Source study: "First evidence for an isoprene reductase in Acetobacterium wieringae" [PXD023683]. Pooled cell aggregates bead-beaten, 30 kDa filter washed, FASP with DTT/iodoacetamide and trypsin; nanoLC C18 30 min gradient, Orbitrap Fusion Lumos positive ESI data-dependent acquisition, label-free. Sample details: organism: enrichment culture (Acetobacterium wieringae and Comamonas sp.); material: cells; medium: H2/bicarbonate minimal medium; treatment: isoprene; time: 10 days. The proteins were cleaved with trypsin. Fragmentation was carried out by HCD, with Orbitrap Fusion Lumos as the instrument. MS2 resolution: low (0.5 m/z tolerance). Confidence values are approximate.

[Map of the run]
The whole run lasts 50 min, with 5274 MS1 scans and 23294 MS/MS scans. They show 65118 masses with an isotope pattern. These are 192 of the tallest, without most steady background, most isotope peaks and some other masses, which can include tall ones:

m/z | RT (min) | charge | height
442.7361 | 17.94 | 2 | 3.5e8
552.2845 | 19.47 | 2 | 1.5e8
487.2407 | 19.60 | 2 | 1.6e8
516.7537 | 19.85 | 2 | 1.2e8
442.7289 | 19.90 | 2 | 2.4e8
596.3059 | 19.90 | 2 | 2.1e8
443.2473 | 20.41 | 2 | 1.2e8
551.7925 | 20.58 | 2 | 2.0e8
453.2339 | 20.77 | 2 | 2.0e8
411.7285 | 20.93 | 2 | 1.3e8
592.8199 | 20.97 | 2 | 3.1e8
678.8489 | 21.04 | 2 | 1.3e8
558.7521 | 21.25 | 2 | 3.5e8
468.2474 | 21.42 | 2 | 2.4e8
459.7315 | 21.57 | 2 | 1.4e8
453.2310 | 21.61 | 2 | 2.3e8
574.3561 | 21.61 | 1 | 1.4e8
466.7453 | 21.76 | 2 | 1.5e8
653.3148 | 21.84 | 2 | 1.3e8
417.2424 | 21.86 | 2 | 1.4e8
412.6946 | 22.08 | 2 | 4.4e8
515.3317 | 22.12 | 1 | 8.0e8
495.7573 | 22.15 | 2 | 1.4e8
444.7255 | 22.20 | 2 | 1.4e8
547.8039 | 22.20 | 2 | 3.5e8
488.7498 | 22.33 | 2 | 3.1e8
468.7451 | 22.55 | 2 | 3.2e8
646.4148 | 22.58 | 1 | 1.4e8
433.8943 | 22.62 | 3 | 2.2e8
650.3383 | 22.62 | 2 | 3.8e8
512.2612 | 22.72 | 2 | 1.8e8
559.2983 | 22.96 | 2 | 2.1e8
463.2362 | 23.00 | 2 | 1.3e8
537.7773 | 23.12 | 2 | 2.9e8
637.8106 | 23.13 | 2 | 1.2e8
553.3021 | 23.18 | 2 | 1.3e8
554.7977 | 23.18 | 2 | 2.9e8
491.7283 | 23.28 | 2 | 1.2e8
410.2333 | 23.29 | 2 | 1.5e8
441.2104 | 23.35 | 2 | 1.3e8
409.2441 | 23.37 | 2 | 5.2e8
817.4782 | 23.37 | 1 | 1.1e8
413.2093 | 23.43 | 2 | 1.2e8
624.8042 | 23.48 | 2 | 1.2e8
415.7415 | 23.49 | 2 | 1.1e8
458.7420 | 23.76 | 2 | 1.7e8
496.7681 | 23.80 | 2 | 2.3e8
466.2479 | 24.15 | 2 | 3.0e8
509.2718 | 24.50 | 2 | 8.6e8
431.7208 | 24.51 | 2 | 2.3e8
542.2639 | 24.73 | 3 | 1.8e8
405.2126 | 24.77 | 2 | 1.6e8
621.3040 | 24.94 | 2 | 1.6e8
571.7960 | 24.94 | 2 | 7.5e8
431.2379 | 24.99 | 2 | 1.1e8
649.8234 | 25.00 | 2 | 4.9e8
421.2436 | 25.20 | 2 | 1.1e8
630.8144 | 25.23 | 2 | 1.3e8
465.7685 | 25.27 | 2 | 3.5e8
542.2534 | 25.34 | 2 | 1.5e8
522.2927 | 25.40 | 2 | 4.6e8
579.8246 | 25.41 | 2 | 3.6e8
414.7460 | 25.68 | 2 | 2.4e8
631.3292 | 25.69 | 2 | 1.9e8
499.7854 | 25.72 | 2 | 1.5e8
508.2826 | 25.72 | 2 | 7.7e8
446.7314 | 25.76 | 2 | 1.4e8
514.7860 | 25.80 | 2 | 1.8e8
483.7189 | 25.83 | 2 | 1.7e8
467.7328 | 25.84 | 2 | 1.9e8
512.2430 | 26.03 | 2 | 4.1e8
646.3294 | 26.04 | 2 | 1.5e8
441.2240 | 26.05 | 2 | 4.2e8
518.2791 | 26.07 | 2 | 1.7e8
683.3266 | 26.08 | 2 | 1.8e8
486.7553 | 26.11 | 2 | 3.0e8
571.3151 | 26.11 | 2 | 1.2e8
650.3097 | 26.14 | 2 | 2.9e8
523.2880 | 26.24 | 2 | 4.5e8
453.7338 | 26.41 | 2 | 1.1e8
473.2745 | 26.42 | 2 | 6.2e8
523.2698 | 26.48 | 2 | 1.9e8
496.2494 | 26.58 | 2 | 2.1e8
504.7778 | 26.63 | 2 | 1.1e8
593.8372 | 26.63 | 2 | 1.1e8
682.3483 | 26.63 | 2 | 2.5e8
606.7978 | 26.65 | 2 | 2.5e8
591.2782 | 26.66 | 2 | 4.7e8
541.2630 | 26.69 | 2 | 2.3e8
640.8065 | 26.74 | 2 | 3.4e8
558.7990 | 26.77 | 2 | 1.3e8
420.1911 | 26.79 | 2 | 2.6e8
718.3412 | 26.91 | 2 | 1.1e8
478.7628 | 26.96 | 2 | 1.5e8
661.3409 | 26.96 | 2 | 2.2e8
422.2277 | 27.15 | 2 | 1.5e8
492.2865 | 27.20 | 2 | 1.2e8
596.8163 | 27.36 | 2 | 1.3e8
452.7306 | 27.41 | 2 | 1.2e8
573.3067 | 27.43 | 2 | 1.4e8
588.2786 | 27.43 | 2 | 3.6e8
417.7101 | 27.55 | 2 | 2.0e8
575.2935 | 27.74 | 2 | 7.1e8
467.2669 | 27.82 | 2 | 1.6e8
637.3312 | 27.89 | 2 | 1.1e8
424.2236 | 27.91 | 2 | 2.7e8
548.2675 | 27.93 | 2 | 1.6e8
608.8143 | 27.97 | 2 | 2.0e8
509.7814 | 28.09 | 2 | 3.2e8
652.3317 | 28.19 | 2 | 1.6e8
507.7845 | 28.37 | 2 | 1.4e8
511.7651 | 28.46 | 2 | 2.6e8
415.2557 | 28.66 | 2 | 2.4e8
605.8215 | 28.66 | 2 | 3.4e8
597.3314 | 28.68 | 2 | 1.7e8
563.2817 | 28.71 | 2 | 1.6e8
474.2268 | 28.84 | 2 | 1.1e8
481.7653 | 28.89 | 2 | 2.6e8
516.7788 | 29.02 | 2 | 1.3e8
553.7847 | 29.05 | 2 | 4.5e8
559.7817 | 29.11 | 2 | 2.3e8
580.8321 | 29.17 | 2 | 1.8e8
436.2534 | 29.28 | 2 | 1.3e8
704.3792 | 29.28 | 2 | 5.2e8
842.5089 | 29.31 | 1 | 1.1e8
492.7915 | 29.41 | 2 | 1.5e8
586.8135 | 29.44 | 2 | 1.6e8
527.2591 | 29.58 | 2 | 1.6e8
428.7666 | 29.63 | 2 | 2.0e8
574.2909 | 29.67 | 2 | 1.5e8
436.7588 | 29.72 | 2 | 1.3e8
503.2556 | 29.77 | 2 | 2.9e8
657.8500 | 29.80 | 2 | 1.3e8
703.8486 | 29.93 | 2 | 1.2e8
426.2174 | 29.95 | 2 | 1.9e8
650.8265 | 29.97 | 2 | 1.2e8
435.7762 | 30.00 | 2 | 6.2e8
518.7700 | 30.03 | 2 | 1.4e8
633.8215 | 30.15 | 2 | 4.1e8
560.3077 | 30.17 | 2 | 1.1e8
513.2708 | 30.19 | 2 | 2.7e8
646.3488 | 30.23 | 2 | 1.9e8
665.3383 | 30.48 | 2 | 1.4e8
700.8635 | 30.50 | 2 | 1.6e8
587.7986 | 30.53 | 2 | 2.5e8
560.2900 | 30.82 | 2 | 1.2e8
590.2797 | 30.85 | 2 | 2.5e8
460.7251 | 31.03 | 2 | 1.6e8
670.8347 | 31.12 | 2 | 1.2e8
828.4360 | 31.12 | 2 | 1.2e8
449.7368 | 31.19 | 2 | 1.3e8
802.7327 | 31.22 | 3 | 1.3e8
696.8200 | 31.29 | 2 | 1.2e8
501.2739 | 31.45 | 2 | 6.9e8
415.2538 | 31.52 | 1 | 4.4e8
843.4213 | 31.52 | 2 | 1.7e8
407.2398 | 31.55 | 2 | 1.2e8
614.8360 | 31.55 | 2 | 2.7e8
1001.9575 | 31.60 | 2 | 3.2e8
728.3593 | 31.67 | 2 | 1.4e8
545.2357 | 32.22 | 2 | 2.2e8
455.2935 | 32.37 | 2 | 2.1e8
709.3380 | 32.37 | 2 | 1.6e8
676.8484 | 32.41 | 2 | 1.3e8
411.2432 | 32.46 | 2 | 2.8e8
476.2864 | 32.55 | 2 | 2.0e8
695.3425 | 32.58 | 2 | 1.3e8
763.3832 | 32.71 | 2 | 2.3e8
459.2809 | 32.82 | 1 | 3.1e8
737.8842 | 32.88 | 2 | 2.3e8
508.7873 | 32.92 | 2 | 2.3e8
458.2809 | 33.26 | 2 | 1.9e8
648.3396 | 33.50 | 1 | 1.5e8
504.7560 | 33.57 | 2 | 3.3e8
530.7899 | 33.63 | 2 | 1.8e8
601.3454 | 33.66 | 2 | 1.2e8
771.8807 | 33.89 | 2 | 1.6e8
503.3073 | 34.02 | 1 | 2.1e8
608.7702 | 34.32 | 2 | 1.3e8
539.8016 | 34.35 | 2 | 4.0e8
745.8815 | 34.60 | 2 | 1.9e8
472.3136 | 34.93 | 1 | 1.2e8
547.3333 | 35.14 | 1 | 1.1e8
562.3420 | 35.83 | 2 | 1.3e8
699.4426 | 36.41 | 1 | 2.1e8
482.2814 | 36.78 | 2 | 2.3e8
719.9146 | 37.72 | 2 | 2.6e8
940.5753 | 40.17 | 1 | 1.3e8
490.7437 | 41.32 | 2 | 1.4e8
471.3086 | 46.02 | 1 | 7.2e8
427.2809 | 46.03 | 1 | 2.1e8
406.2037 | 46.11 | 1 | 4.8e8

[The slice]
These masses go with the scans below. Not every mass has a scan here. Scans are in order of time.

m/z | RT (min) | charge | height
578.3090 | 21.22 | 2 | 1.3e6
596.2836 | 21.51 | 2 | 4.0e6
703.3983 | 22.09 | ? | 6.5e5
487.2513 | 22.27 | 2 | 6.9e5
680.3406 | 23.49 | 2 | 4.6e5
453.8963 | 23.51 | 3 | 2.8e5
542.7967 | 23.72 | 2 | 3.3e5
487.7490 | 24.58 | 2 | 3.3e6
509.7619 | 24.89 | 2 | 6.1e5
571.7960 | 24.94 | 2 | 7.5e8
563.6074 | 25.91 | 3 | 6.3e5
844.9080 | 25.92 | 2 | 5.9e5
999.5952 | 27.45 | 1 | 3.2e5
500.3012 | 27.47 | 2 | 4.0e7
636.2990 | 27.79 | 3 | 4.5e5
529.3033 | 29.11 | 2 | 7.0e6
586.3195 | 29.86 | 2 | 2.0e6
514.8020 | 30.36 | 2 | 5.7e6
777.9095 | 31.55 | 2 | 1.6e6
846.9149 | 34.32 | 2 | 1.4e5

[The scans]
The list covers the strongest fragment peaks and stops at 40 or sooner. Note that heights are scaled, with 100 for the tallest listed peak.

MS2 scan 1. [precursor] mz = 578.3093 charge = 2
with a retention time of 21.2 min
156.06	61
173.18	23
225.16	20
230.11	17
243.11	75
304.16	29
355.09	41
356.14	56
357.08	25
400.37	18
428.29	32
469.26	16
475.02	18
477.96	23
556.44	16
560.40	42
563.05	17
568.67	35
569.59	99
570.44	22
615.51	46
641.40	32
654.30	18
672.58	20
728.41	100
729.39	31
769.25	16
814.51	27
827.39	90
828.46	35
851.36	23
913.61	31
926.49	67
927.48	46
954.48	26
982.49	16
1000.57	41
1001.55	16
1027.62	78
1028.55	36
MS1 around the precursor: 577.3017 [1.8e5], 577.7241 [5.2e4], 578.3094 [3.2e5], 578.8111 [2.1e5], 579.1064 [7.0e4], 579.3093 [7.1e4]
Hits:
1. KTVVSGNQVSH, 99%
Peak annotations: 156.06 y(1) | 243.11 y(2) | 641.40 y(6) | 728.41 y(7) | 827.39 y(8) | 926.49 y(9) | 1027.62 y(10) | 230.11 b(2) | 428.29 b(4) | 814.51 b(8) | 913.61 b(9) | 1000.57 b(10) | 225.16 y(2)-H2O | 982.49 b(10)-H2O | 400.37 a(4) | 569.59 p-H2O^2 | 729.39 y(7) M+1 | 828.46 y(8) M+1 | 927.48 y(9) M+1 | 1001.55 b(10) M+1 | 1028.55 y(10) M+1

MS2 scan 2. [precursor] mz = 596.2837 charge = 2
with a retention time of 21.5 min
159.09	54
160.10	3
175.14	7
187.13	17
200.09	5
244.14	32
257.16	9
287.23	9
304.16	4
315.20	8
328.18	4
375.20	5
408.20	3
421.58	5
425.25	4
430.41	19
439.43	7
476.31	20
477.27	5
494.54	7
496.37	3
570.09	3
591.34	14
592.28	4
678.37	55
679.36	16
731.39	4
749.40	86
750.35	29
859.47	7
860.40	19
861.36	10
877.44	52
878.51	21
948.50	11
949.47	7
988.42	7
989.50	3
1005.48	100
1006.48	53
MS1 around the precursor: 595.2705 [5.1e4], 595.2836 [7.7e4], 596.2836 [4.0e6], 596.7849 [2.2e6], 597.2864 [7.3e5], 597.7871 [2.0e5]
Hits:
1. SVGAQASDTAER, 99%
Peak annotations: 175.14 y(1) | 304.16 y(2) | 375.20 y(3) | 476.31 y(4) | 591.34 y(5) | 678.37 y(6) | 749.40 y(7) | 877.44 y(8) | 439.43 y(8)^2 | 948.50 y(9) | 1005.48 y(10) | 187.13 b(2) | 244.14 b(3) | 315.20 b(4) | 731.39 y(7)-H2O | 859.47 y(8)-H2O | 430.41 y(8)-H2O^2 | 988.42 y(10)-NH3 | 425.25 b(5)-H2O | 496.37 b(6)-H2O | 159.09 a(2) | 287.23 a(4) | 860.40 y(8)-NH3 or a(10) | 477.27 y(4) M+1 | 592.28 y(5) M+1 | 679.36 y(6) M+1 | 750.35 y(7) M+1 | 878.51 y(8) M+1 | 949.47 y(9) M+1 | 1006.48 y(10) M+1

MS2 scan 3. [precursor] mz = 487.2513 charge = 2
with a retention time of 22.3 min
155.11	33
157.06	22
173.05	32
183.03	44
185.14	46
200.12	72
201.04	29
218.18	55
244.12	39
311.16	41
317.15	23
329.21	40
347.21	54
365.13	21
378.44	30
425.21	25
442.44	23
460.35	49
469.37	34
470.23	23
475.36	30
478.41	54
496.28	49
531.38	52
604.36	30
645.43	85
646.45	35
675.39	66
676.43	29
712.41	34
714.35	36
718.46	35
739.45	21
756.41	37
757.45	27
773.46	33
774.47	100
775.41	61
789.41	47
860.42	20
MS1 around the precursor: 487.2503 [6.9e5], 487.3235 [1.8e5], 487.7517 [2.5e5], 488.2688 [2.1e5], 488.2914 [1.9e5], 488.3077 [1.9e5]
Hits:
1. EAQNAIEAK, 98%
Peak annotations: 218.18 y(2) | 347.21 y(3) | 460.35 y(4) | 531.38 y(5) | 645.43 y(6) | 773.46 y(7) | 329.21 b(3) | 756.41 b(7) | 311.16 b(3)-H2O | 425.21 b(4)-H2O | 496.28 b(5)-H2O | 739.45 b(7)-NH3 | 173.05 a(2) | 478.41 p-H2O^2 | 646.45 y(6) M+1

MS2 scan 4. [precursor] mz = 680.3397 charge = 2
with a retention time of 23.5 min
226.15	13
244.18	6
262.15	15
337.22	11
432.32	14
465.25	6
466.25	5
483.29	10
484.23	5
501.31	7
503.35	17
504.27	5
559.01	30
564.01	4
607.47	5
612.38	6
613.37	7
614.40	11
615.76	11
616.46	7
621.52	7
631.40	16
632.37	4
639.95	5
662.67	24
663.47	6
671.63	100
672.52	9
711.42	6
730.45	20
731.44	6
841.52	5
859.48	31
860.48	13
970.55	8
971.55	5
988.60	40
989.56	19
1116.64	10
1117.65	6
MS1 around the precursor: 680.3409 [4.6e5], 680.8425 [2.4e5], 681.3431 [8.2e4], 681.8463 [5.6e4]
Hits:
1. ENKEEVQAGLDK, 99%
Peak annotations: 262.15 y(2) | 432.32 y(4) | 503.35 y(5) | 631.40 y(6) | 730.45 y(7) | 859.48 y(8) | 988.60 y(9) | 1116.64 y(10) | 559.01 y(10)^2 | 615.76 y(11)^2 | 501.31 b(4) | 614.40 y(6)-NH3 | 841.52 y(8)-H2O | 970.55 y(9)-H2O | 226.15 b(2)-H2O | 483.29 b(4)-H2O | 612.38 b(5)-H2O | 711.42 b(6)-H2O | 671.63 p-H2O^2 | 504.27 y(5) M+1 | 632.37 y(6) M+1 | 731.44 y(7) M+1 | 860.48 y(8) M+1 | 989.56 y(9) M+1 | 1117.65 y(10) M+1

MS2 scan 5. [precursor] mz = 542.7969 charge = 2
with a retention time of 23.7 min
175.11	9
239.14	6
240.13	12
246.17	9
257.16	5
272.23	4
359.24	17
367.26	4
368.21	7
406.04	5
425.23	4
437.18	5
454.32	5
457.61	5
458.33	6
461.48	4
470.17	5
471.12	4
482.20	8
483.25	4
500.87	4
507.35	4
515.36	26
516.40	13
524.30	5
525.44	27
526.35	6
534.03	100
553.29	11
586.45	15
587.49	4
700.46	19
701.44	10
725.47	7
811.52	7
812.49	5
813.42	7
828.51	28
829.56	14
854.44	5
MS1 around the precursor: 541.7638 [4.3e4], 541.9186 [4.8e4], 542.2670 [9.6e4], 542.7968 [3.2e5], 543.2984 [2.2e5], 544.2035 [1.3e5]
Hits:
1. QQQNAGVIAR, 99%
Peak annotations: 175.11 y(1) | 246.17 y(2) | 359.24 y(3) | 458.33 y(4) | 515.36 y(5) | 586.45 y(6) | 700.46 y(7) | 828.51 y(8) | 257.16 b(2) | 239.14 b(2)-H2O | 240.13 b(2)-NH3 | 367.26 b(3)-H2O | 368.21 b(3)-NH3 | 482.20 b(4)-NH3 | 553.29 b(5)-NH3 | 534.03 p-H2O^2 | 587.49 y(6) M+1 | 701.44 y(7) M+1 | 829.56 y(8) M+1

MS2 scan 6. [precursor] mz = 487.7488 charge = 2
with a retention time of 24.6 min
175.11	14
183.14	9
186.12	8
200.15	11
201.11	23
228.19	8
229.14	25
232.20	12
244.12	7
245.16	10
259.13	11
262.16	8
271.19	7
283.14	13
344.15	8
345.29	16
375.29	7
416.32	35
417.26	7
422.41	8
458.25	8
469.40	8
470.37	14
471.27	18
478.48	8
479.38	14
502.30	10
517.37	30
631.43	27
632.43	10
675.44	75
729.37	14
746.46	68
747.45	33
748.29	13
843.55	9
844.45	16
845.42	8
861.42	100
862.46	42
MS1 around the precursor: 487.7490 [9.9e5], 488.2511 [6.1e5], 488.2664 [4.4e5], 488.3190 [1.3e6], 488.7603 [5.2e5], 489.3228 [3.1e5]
Hits:
1. IDDNTAIGR, 99%
Peak annotations: 175.11 y(1) | 232.20 y(2) | 345.29 y(3) | 416.32 y(4) | 517.37 y(5) | 259.13 y(5)^2 | 631.43 y(6) | 746.46 y(7) | 861.42 y(8) | 229.14 b(2) | 344.15 b(3) | 458.25 b(4) | 729.37 y(7)-NH3 | 844.45 y(8)-NH3 | 422.41 y(8)-H2O^2 | 201.11 a(2) | 417.26 y(4) M+1 | 632.43 y(6) M+1 | 747.45 y(7) M+1 | 845.42 y(8)-NH3 M+1 | 862.46 y(8) M+1

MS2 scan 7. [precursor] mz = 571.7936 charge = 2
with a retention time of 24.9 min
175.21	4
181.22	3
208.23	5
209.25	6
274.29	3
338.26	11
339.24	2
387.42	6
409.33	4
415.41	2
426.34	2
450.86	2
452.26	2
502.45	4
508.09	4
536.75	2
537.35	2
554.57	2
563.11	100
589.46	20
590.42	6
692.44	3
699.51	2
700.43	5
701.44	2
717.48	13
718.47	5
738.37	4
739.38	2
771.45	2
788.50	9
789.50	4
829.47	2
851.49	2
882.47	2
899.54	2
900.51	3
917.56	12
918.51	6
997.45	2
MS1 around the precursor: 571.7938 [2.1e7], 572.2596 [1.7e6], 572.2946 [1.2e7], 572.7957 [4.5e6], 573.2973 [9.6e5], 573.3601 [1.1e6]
Hits:
1. QPEAQSDIVR, 99%
Peak annotations: 175.21 y(1) | 274.29 y(2) | 387.42 y(3) | 502.45 y(4) | 589.46 y(5) | 717.48 y(6) | 788.50 y(7) | 917.56 y(8) | 508.09 y(9)^2 | 699.51 y(6)-H2O | 700.43 y(6)-NH3 | 899.54 y(8)-H2O | 900.51 y(8)-NH3 | 208.23 b(2)-H2O | 209.25 b(2)-NH3 | 338.26 b(3)-NH3 | 409.33 b(4)-NH3 | 537.35 b(5)-NH3 | 738.37 b(7)-H2O | 851.49 b(8)-H2O | 563.11 p-H2O^2 | 590.42 y(5) M+1 | 701.44 y(6)-NH3 M+1 | 718.47 y(6) M+1 | 789.50 y(7) M+1 | 918.51 y(8) M+1

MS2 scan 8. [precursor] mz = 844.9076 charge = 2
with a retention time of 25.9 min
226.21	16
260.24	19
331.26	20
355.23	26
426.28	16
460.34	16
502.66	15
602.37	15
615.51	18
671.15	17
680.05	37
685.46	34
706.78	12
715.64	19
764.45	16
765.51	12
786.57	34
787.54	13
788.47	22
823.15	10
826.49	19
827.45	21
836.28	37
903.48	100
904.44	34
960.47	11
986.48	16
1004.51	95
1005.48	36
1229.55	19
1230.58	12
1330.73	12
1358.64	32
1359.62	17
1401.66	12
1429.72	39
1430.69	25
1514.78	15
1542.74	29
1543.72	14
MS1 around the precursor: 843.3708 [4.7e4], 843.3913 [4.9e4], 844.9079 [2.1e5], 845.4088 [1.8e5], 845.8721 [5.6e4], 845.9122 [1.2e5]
Hits:
1. SRDNESVDTPQEALK, 99%
Peak annotations: 260.24 y(2) | 460.34 y(4) | 685.46 y(6) | 786.57 y(7) | 1330.73 y(12) | 602.37 b(5) | 788.47 b(7) | 903.48 b(8) | 1004.51 b(9) | 1229.55 b(11) | 615.51 b(11)^2 | 1358.64 b(12) | 680.05 b(12)^2 | 1429.72 b(13) | 715.64 b(13)^2 | 1542.74 b(14) | 226.21 b(2)-H2O | 986.48 b(9)-H2O | 1401.66 a(13) | 1514.78 a(14) | 331.26 y(3) or a(3) | 836.28 p-H2O^2 | 787.54 y(7) M+1 | 904.44 b(8) M+1 | 1005.48 b(9) M+1 | 1230.58 b(11) M+1 | 1359.62 b(12) M+1 | 1430.69 b(13) M+1 | 1543.72 b(14) M+1

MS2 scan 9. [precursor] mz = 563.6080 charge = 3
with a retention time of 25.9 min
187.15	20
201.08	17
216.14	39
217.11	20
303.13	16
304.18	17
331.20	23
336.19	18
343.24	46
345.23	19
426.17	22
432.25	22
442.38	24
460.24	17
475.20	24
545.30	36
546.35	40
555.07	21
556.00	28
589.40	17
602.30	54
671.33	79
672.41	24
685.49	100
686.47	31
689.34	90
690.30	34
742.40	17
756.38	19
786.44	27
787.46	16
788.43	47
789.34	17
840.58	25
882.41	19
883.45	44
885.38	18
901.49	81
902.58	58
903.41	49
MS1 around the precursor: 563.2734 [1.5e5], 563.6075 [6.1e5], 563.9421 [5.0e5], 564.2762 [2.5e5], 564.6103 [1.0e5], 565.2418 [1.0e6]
The same neutral mass as scan 8, at another charge and at about the same time. The peaks in common include that scan's b(5), b(7), y(4), y(6) and y(7).
Hits:
1. SRDNESVDTPQEALK, 99%
Peak annotations: 460.24 y(4) | 685.49 y(6) | 343.24 y(6)^2 | 786.44 y(7) | 901.49 y(8) | 602.30 b(5) | 689.34 b(6) | 345.23 b(6)^2 | 788.43 b(7) | 885.38 b(8)-H2O | 216.14 a(2) | 331.20 y(3) or a(3) | 442.38 y(8)-H2O^2 or y(4)-H2O | 686.47 y(6) M+1 | 690.30 b(6) M+1 | 787.46 y(7) M+1 | 789.34 b(7) M+1 | 902.58 y(8) M+1

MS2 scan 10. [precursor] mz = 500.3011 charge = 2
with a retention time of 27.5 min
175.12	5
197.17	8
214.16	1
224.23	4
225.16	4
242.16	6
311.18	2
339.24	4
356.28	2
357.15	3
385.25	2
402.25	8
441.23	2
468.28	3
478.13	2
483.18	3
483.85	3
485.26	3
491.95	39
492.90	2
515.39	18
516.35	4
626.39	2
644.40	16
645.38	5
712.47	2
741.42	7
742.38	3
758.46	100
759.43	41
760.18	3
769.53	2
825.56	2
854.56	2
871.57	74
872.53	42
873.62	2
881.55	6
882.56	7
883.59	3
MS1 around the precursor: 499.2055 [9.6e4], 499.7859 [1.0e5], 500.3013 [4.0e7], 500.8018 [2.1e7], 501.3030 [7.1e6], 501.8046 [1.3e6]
Hits:
1. KLNEINLR, 99%
Peak annotations: 175.12 y(1) | 402.25 y(3) | 515.39 y(4) | 644.40 y(5) | 758.46 y(6) | 871.57 y(7) | 242.16 b(2) | 356.28 b(3) | 485.26 b(4) | 712.47 b(6) | 825.56 b(7) | 385.25 y(3)-NH3 | 626.39 y(5)-H2O | 741.42 y(6)-NH3 | 854.56 y(7)-NH3 | 224.23 b(2)-H2O | 225.16 b(2)-NH3 | 339.24 b(3)-NH3 | 468.28 b(4)-NH3 | 214.16 a(2) | 516.35 y(4) M+1 | 645.38 y(5) M+1 | 742.38 y(6)-NH3 M+1 | 759.43 y(6) M+1 | 872.53 y(7) M+1

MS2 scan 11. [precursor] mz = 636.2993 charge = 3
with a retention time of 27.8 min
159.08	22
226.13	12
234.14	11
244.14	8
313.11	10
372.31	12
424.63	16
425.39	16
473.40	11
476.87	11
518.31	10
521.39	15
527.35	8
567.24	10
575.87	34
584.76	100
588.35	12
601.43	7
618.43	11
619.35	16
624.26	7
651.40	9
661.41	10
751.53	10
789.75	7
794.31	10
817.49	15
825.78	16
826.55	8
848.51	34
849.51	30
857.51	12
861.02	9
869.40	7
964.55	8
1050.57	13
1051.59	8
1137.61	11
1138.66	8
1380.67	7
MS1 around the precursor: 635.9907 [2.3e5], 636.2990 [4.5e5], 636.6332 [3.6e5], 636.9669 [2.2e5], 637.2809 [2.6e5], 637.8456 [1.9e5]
Hits:
1. WSGPVNESSDPYDTPKK, 99%
Peak annotations: 372.31 y(3) | 473.40 y(4) | 588.35 y(5) | 751.53 y(6) | 848.51 y(7) | 1050.57 y(9) | 1137.61 y(10) | 1380.67 y(12) | 817.49 y(15)^2 | 861.02 y(16)^2 | 527.35 b(5) | 857.51 b(8) | 313.11 b(3)-H2O | 624.26 b(6)-NH3 | 521.39 b(10)-H2O^2 | 651.40 b(12)-H2O^2 | 159.08 immonium W | 1051.59 y(9) M+1 | 1138.66 y(10) M+1

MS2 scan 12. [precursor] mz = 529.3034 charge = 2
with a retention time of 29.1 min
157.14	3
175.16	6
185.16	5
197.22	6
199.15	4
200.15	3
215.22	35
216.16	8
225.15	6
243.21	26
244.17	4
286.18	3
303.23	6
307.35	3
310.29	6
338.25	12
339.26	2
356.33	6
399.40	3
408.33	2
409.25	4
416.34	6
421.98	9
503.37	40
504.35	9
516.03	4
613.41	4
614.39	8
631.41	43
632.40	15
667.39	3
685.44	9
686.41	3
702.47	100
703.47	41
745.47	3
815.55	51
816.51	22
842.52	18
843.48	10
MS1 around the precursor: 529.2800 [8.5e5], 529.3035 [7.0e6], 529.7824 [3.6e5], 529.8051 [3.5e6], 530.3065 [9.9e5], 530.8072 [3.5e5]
Hits:
1. ELIAQSIQR, 99%
Peak annotations: 175.16 y(1) | 303.23 y(2) | 416.34 y(3) | 503.37 y(4) | 631.41 y(5) | 702.47 y(6) | 815.55 y(7) | 408.33 y(7)^2 | 243.21 b(2) | 356.33 b(3) | 157.14 y(1)-H2O | 286.18 y(2)-NH3 | 613.41 y(5)-H2O | 685.44 y(6)-NH3 | 225.15 b(2)-H2O | 338.25 b(3)-H2O | 409.25 b(4)-H2O | 215.22 a(2) | 504.35 y(4) M+1 | 632.40 y(5) M+1 | 686.41 y(6)-NH3 M+1 | 703.47 y(6) M+1 | 816.51 y(7) M+1

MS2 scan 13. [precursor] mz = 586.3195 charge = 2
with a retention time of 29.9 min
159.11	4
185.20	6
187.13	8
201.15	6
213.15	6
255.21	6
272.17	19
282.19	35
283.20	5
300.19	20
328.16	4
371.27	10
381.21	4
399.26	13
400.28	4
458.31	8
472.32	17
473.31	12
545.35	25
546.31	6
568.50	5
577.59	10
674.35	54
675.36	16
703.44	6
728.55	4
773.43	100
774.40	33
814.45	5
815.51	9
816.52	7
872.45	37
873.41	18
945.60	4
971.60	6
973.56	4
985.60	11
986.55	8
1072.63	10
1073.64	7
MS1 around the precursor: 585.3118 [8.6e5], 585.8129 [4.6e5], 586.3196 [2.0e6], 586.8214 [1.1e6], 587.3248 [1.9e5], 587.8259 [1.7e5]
Hits:
1. VSLVVESGEPR, 99%
Peak annotations: 272.17 y(2) | 458.31 y(4) | 545.35 y(5) | 674.35 y(6) | 773.43 y(7) | 872.45 y(8) | 985.60 y(9) | 1072.63 y(10) | 187.13 b(2) | 300.19 b(3) | 399.26 b(4) | 255.21 y(2)-NH3 | 282.19 b(3)-H2O | 381.21 b(4)-H2O | 159.11 a(2) | 371.27 a(4) | 577.59 p-H2O^2 | 400.28 b(4) M+1 | 546.31 y(5) M+1 | 675.36 y(6) M+1 | 774.40 y(7) M+1 | 873.41 y(8) M+1 | 986.55 y(9) M+1 | 1073.64 y(10) M+1

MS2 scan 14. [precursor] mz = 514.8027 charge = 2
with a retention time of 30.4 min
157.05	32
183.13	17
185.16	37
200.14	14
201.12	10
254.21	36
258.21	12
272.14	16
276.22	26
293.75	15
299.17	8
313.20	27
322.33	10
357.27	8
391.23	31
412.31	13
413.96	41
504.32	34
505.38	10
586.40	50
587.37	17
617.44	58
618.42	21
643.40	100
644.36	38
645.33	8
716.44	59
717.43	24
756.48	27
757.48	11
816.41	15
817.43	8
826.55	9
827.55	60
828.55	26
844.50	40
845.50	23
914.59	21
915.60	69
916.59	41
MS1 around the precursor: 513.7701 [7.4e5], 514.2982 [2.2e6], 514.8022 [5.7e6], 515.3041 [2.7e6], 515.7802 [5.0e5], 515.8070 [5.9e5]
Hits:
1. IAQVLIDEK, 99%
Peak annotations: 276.22 y(2) | 391.23 y(3) | 504.32 y(4) | 617.44 y(5) | 716.44 y(6) | 844.50 y(7) | 915.60 y(8) | 185.16 b(2) | 313.20 b(3) | 412.31 b(4) | 258.21 y(2)-H2O | 826.55 y(7)-H2O | 157.05 a(2) | 505.38 y(4) M+1 | 618.42 y(5) M+1 | 717.43 y(6) M+1 | 845.50 y(7) M+1 | 916.59 y(8) M+1

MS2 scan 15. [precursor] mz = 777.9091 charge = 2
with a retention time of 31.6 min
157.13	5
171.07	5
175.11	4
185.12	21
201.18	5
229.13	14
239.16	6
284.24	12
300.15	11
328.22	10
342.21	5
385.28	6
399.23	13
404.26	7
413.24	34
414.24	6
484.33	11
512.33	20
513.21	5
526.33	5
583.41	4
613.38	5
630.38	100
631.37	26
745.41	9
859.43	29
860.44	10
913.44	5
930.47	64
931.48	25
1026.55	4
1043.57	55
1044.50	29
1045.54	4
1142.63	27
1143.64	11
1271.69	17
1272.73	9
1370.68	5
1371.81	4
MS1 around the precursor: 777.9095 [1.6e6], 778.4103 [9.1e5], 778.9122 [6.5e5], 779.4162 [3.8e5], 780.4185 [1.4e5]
Hits:
1. IAVEVIANDPETQR, 99%
Peak annotations: 175.11 y(1) | 404.26 y(3) | 630.38 y(5) | 745.41 y(6) | 859.43 y(7) | 930.47 y(8) | 1043.57 y(9) | 1142.63 y(10) | 1271.69 y(11) | 1370.68 y(12) | 185.12 b(2) | 284.24 b(3) | 413.24 b(4) | 512.33 b(5) | 613.38 y(5)-NH3 | 913.44 y(8)-NH3 | 1026.55 y(9)-NH3 | 385.28 a(4) | 484.33 a(5) | 414.24 b(4) M+1 | 513.21 b(5) M+1 | 631.37 y(5) M+1 | 860.44 y(7) M+1 | 931.48 y(8) M+1 | 1044.50 y(9) M+1 | 1143.64 y(10) M+1 | 1272.73 y(11) M+1 | 1371.81 y(12) M+1

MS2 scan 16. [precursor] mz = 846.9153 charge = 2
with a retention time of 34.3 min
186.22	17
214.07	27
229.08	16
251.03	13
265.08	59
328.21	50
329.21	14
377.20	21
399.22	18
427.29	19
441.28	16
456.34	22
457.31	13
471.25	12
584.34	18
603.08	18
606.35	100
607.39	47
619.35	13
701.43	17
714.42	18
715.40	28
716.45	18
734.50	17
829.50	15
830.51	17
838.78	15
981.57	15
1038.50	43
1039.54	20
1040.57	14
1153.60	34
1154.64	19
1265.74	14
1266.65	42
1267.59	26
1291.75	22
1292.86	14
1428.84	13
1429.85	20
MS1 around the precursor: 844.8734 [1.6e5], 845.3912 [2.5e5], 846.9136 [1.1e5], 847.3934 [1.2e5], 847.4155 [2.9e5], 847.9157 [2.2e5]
Hits:
1. VNNVLDGPYDPSQFK, 99%
Peak annotations: 606.35 y(5) | 981.57 y(8) | 1038.50 y(9) | 1153.60 y(10) | 1266.65 y(11) | 214.07 b(2) | 328.21 b(3) | 427.29 b(4) | 186.22 a(2) | 399.22 a(4) | 607.39 y(5) M+1 | 1039.54 y(9) M+1 | 1154.64 y(10) M+1 | 1267.59 y(11) M+1

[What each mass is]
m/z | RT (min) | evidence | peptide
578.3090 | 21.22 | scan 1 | KTVVSGNQVSH
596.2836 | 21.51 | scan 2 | SVGAQASDTAER
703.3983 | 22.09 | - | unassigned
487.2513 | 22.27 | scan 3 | EAQNAIEAK
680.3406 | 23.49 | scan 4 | ENKEEVQAGLDK
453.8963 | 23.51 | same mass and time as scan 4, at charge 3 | ENKEEVQAGLDK
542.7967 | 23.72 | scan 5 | QQQNAGVIAR
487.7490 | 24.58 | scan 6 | IDDNTAIGR
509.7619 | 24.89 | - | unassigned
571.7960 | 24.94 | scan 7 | QPEAQSDIVR
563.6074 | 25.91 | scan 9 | SRDNESVDTPQEALK
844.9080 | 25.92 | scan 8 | SRDNESVDTPQEALK
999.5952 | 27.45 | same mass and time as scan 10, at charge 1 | KLNEINLR
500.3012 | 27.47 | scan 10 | KLNEINLR
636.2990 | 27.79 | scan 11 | WSGPVNESSDPYDTPKK
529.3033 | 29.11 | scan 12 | ELIAQSIQR
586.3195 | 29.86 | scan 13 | VSLVVESGEPR
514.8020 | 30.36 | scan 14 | IAQVLIDEK
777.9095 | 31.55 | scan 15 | IAVEVIANDPETQR
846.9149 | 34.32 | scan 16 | VNNVLDGPYDPSQFK